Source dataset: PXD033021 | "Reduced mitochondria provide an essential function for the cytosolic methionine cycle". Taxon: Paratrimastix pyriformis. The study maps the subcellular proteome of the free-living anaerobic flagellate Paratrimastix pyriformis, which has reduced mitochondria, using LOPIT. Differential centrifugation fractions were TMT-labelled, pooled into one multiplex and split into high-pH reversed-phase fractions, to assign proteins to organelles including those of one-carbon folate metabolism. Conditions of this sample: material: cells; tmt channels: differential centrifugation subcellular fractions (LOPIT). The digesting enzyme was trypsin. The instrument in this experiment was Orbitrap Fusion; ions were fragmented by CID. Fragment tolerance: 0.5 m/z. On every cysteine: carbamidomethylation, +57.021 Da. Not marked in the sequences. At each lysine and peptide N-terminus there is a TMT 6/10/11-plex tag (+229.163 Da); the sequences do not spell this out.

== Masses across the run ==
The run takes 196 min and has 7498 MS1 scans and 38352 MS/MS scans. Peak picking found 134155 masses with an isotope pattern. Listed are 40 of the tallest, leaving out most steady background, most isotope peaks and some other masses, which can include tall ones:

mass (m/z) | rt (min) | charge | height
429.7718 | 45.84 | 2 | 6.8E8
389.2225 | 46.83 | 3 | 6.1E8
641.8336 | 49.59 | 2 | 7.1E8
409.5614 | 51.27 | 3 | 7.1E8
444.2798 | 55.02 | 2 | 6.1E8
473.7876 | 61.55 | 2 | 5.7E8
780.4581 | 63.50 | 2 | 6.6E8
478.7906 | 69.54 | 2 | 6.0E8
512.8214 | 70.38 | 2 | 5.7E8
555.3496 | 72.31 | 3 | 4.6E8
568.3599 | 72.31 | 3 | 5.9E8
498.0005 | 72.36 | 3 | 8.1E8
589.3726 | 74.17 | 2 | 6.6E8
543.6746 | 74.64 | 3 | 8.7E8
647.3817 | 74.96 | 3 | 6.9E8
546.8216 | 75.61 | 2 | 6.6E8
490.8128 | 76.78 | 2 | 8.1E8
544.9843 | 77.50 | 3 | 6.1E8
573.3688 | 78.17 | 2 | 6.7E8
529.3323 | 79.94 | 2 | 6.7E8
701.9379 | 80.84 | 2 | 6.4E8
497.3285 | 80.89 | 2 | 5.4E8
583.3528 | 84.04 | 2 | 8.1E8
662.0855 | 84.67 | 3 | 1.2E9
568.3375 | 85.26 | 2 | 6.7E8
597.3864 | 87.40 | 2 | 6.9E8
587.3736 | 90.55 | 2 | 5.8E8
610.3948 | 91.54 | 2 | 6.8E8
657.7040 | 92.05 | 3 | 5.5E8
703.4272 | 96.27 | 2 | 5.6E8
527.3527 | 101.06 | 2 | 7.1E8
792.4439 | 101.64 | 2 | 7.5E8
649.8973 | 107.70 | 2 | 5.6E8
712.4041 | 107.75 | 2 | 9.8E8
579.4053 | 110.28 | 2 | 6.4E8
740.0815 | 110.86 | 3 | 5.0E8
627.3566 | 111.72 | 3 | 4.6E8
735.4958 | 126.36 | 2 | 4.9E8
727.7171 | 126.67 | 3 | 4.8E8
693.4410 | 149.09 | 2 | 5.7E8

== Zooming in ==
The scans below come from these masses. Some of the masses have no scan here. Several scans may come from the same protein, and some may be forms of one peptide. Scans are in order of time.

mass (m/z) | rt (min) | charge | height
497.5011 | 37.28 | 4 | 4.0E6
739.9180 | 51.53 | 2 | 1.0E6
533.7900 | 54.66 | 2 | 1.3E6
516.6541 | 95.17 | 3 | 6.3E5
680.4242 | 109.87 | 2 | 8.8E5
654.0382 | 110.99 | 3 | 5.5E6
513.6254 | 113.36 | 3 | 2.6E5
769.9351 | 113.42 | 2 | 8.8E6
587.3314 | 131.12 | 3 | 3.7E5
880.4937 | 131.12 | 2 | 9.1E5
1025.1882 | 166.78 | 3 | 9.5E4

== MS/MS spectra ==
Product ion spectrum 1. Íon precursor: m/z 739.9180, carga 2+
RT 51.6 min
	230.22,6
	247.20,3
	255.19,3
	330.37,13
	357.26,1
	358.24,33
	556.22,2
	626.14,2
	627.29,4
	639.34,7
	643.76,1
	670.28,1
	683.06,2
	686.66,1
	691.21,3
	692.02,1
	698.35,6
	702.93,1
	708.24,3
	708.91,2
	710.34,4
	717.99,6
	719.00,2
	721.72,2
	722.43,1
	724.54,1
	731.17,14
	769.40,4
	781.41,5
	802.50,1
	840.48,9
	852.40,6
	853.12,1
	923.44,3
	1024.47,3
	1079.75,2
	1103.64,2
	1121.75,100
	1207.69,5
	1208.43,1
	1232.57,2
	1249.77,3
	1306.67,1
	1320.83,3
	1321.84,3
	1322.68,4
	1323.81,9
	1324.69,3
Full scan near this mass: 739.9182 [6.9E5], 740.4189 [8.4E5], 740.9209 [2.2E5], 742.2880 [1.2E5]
Peak annotations:
m/z 255.19: y2-NH3
m/z 330.37: a1
m/z 358.24: b1
m/z 556.22: b3
m/z 627.29: b4
m/z 639.34: y7
m/z 698.35: b5
m/z 710.34: y8
m/z 731.17: p-H2O^2+
m/z 769.40: b6
m/z 781.41: y9
m/z 840.48: b7
m/z 852.40: y10
m/z 923.44: y11
m/z 1024.47: y12
m/z 1079.75: b10
m/z 1121.75: y13
m/z 1207.69: b12
Interpretation: QPTAAAAPAAGAPR
Posterior probability: 99%

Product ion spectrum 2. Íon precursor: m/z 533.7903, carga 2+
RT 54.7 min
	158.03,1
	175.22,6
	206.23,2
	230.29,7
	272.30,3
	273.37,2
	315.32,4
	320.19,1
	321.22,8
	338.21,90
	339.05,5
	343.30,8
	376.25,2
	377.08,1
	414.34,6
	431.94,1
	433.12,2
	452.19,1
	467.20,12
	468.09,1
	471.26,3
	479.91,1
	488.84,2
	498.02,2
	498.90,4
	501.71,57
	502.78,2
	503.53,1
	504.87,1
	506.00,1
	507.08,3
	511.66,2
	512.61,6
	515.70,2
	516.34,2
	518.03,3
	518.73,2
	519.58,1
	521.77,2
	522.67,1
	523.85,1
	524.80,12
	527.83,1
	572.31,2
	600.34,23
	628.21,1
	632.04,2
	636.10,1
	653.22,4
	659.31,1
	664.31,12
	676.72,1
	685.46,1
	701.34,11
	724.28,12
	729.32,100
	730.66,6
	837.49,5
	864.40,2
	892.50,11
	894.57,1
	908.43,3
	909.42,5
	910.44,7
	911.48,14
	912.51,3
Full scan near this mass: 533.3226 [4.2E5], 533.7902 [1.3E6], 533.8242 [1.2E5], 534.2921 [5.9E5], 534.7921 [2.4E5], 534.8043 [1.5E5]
Peak annotations:
m/z 175.22: y1
m/z 315.32: a1
m/z 321.22: y2-NH3
m/z 338.21: y2
m/z 343.30: b1
m/z 414.34: b2
m/z 467.20: y3
m/z 468.09: y3 isotope
m/z 471.26: b3
m/z 524.80: p-H2O^2+
m/z 600.34: b4
m/z 653.22: y5
m/z 701.34: a5
m/z 724.28: y6
m/z 729.32: b5
m/z 892.50: b6
Interpretation: LAGEEYR
Posterior probability: 99%

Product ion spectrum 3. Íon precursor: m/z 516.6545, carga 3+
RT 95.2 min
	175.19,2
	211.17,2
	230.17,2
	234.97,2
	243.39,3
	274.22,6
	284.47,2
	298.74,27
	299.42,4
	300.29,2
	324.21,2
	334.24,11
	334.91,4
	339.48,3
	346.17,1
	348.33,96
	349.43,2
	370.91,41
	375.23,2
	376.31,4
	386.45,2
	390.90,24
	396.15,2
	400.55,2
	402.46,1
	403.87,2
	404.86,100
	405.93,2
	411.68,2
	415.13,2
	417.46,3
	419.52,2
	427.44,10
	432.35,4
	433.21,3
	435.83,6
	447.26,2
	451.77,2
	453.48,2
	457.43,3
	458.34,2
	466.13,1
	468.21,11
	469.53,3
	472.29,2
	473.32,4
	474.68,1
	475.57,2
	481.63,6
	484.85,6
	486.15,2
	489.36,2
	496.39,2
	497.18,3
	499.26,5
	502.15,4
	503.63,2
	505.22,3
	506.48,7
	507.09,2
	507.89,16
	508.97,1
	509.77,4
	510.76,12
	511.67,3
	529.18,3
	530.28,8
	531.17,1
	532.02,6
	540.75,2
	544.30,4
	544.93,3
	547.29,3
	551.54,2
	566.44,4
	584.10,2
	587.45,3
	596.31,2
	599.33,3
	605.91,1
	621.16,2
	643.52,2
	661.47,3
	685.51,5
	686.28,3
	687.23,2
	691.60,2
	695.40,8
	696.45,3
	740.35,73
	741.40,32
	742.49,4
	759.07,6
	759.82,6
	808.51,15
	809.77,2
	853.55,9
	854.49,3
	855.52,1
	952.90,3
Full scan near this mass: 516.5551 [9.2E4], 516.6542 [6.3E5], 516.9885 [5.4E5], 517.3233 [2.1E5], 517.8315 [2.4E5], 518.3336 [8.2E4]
Peak annotations:
m/z 298.74: b3^2+
m/z 348.33: b4^2+
m/z 370.91: y6^2+
m/z 404.86: b5^2+
m/z 427.44: y7^2+
m/z 468.21: b2
m/z 509.77: b7^2+
m/z 510.76: p-H2O^3+
m/z 530.28: y4
m/z 531.17: y4 isotope
m/z 566.44: b8^2+
m/z 596.31: b3
m/z 695.40: b4
m/z 696.45: b4 isotope
m/z 740.35: y6
m/z 741.40: y6 isotope
m/z 808.51: b5
m/z 853.55: y7
m/z 854.49: y7 isotope
Interpretation: THQVIPLLLER
Posterior probability: 99%

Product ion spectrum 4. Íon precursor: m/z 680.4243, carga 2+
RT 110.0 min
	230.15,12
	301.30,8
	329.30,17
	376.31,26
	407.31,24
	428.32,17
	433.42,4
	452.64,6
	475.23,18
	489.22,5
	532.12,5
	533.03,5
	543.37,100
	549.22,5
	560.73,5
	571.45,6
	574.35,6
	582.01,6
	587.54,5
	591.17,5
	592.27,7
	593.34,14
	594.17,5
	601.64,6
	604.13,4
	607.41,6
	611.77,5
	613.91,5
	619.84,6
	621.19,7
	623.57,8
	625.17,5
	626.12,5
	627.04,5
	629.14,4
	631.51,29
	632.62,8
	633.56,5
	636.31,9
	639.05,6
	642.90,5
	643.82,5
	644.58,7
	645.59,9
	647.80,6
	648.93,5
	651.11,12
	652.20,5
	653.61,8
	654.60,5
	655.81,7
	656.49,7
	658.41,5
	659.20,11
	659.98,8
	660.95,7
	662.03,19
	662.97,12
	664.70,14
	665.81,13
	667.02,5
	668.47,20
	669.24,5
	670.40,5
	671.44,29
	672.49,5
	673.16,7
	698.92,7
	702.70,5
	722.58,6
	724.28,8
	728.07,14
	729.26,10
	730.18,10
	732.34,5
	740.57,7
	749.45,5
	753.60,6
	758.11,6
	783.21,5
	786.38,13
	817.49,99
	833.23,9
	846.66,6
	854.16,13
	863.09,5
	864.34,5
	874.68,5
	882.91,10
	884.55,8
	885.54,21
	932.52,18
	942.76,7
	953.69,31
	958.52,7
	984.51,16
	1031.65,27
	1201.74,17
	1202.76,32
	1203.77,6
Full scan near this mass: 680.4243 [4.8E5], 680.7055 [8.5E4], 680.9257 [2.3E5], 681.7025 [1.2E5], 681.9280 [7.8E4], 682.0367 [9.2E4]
Peak annotations:
m/z 301.30: a1
m/z 329.30: b1
m/z 376.31: y1
m/z 428.32: b2
m/z 475.23: y2
m/z 543.37: b3
m/z 574.35: y3
m/z 631.51: y4
m/z 632.62: y4 isotope
m/z 671.44: p-H2O^2+
m/z 786.38: b5
m/z 817.49: y5
m/z 885.54: b6
m/z 932.52: y6
m/z 984.51: b7
m/z 1031.65: y7
Interpretation: VVDWGVVK
Posterior probability: 99%

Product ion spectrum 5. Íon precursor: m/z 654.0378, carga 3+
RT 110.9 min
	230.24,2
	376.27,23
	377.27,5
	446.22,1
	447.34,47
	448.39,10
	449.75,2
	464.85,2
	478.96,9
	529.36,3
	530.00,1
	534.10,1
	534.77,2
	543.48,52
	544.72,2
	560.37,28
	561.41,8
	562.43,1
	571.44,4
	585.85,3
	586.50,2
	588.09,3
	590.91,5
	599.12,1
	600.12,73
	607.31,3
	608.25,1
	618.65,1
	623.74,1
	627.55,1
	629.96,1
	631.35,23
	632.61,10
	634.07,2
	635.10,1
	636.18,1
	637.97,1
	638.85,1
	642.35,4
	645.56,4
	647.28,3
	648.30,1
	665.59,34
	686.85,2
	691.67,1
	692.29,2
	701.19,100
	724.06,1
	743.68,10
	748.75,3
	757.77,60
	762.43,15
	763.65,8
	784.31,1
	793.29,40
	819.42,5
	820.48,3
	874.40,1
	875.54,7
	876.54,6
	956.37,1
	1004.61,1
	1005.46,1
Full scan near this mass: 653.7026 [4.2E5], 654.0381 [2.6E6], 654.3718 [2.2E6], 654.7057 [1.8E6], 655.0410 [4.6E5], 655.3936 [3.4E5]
Peak annotations:
m/z 376.27: y1
m/z 377.27: y1 isotope
m/z 447.34: y2
m/z 448.39: y2 isotope
m/z 478.96: b6^2+
m/z 543.48: b7^2+
m/z 560.37: y3
m/z 561.41: y3 isotope
m/z 571.44: y8^2+
m/z 590.91: b8-H2O^2+
m/z 600.12: b8^2+
m/z 607.31: b3
m/z 608.25: b3 isotope
m/z 631.35: y4
m/z 665.59: b9^2+
m/z 701.19: b10^2+
m/z 757.77: b11^2+
m/z 762.43: y5
m/z 793.29: b12^2+
m/z 819.42: b5
m/z 820.48: b5 isotope
m/z 875.54: y6
m/z 1004.61: y7
Interpretation: YTIPDHELMALAK
Posterior probability: 99%

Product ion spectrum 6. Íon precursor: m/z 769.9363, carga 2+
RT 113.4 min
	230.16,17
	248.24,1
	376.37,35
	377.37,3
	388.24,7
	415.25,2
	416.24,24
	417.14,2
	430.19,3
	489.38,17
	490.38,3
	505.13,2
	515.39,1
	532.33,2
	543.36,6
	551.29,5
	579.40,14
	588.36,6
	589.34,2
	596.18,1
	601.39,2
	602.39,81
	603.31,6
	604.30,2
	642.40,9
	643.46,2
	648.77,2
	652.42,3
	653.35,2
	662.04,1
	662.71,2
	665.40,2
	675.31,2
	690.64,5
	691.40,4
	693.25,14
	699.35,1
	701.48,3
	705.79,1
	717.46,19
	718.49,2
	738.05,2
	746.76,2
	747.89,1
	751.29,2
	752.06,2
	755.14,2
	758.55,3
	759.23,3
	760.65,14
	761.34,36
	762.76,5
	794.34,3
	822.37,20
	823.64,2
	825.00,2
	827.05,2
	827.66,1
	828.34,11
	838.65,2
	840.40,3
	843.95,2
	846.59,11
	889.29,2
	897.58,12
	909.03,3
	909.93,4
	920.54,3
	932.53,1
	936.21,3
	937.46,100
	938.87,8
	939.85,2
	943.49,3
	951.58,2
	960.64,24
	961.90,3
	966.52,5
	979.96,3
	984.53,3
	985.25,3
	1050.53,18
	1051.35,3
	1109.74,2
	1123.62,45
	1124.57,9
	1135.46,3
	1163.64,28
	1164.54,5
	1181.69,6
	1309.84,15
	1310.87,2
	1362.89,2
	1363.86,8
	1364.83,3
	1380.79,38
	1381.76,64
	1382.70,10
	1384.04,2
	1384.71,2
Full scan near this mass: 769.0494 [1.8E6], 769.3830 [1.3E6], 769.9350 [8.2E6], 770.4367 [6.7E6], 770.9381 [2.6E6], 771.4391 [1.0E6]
Peak annotations:
m/z 376.37: y1
m/z 377.37: y1 isotope
m/z 388.24: a1
m/z 416.24: b1
m/z 417.14: b1 isotope
m/z 489.38: y2
m/z 490.38: y2 isotope
m/z 551.29: a2
m/z 579.40: b2
m/z 602.39: y3
m/z 603.31: y3 isotope
m/z 665.40: a3
m/z 693.25: b3
m/z 717.46: y4
m/z 718.49: y4 isotope
m/z 761.34: p-H2O^2+
m/z 822.37: b4
m/z 846.59: y5
m/z 920.54: b5-NH3
m/z 937.46: b5
m/z 943.49: y6-NH3
m/z 960.64: y6
m/z 1050.53: b6
m/z 1051.35: b6 isotope
m/z 1123.62: y7
m/z 1124.57: y7 isotope
m/z 1163.64: b7
m/z 1164.54: b7 isotope
Interpretation: WYNEDLLK
Posterior probability: 99%

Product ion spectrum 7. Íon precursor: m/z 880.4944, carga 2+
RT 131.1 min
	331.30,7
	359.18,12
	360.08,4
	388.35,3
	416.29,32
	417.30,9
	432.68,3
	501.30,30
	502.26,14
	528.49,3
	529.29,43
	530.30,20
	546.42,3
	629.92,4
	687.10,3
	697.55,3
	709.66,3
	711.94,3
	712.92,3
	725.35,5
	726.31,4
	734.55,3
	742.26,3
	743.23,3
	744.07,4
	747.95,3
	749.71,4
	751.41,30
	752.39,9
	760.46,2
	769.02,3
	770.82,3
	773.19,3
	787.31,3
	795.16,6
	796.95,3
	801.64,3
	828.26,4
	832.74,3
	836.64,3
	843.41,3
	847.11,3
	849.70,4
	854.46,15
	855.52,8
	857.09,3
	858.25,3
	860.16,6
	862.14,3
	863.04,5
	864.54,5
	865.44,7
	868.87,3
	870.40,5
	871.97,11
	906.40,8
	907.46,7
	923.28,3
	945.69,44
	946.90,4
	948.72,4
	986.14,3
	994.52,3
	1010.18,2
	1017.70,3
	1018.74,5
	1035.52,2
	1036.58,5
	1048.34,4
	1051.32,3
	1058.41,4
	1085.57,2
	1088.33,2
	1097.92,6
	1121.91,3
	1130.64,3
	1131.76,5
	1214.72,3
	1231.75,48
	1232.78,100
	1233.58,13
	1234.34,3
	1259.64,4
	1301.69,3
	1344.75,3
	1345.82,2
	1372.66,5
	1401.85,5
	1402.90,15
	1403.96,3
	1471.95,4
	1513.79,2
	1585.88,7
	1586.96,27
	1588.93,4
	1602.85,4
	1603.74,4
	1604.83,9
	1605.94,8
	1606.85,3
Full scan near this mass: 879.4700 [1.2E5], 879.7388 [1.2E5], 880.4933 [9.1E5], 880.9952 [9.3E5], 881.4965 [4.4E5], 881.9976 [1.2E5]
Peak annotations:
m/z 359.18: b1
m/z 360.08: b1 isotope
m/z 416.29: b2
m/z 417.30: b2 isotope
m/z 501.30: a3
m/z 502.26: y4
m/z 529.29: b3
m/z 530.30: b3 isotope
m/z 854.46: b6
m/z 855.52: b6 isotope
m/z 906.40: y7
m/z 1035.52: y8
m/z 1130.64: b8
m/z 1231.75: y10
m/z 1344.75: y11
m/z 1345.82: y11 isotope
m/z 1585.88: b12
Interpretation: EGIPVEYLQIVDR
Posterior probability: 99%

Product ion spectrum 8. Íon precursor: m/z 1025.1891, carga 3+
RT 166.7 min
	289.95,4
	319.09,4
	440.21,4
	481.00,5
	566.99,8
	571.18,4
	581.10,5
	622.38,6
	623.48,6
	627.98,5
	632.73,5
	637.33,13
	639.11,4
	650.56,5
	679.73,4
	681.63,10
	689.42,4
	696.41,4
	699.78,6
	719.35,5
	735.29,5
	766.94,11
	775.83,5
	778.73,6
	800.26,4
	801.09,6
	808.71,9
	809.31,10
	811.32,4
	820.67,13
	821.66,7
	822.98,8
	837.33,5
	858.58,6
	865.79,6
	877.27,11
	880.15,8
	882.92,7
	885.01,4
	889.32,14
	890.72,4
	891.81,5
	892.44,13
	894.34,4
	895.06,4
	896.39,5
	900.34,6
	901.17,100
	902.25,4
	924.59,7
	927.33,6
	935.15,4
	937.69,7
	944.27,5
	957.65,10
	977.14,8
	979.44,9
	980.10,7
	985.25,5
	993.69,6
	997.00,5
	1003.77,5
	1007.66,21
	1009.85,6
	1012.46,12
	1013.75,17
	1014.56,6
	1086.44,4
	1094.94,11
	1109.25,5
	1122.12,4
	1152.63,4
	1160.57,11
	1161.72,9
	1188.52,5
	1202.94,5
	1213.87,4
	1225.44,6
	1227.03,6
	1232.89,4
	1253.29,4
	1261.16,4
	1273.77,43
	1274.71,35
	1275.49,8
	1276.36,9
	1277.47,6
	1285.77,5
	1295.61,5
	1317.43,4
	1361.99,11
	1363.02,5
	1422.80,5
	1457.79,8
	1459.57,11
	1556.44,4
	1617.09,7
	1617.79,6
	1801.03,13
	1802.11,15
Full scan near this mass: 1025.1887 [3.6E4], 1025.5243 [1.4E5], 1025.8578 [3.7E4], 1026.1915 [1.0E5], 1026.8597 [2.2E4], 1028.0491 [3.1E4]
Peak annotations:
m/z 622.38: y5
m/z 681.63: y12^2+
m/z 689.42: b5
m/z 809.31: y15^2+
m/z 820.67: b6
m/z 821.66: b6 isotope
m/z 892.44: y17-H2O^2+ or y17-NH3^2+
m/z 901.17: y17^2+
m/z 957.65: y18^2+
m/z 979.44: y8
m/z 1160.57: b9
m/z 1161.72: b9 isotope
m/z 1273.77: b10
m/z 1274.71: b10 isotope
m/z 1361.99: y12
m/z 1363.02: y12 isotope
m/z 1457.79: b12
m/z 1617.09: y15
m/z 1801.03: y17
m/z 1802.11: y17 isotope
Interpretation: ASMIGMGPWIPSPGTPLGDPFLAQM[+15.9949]TR
Posterior probability: 99%

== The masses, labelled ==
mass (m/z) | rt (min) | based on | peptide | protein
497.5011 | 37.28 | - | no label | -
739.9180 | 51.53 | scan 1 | QPTAAAAPAAGAPR | TAR RNA loop binding protein (A0ABQ8UJA2)
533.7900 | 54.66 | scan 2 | LAGEEYR | TAR RNA loop binding protein (A0ABQ8UJA2)
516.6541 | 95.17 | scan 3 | THQVIPLLLER | TAR RNA loop binding protein (A0ABQ8UJA2)
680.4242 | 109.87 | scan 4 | VVDWGVVK | Hydrogenase maturase HydE (M4QSW6)
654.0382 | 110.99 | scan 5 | YTIPDHELMALAK | Hydrogenase maturase HydE (M4QSW6)
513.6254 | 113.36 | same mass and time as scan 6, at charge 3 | WYNEDLLK | Hydrogenase maturase HydE (M4QSW6)
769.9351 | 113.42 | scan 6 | WYNEDLLK | Hydrogenase maturase HydE (M4QSW6)
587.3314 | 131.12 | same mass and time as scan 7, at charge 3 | EGIPVEYLQIVDR | TAR RNA loop binding protein (A0ABQ8UJA2)
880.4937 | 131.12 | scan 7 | EGIPVEYLQIVDR | TAR RNA loop binding protein (A0ABQ8UJA2)
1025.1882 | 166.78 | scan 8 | ASMIGMGPWIPSPGTPLGDPFLAQM[+15.9949]TR | Hydrogenase maturase HydE (M4QSW6)

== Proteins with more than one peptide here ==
- Scans 1, 2, 3 and 7: 4 peptides of TAR RNA loop binding protein (PAPYR_5422, A0ABQ8UJA2). These scans cover residues 197-210, 531-537, 859-869 and 1673-1685 of its 1726 residues.
- Scans 4, 5, 6 and 8: 4 peptides of Hydrogenase maturase HydE (PAPYR_4383, M4QSW6). These scans cover residues 139-151, 284-310, 328-335 and 427-434 of its 458 residues.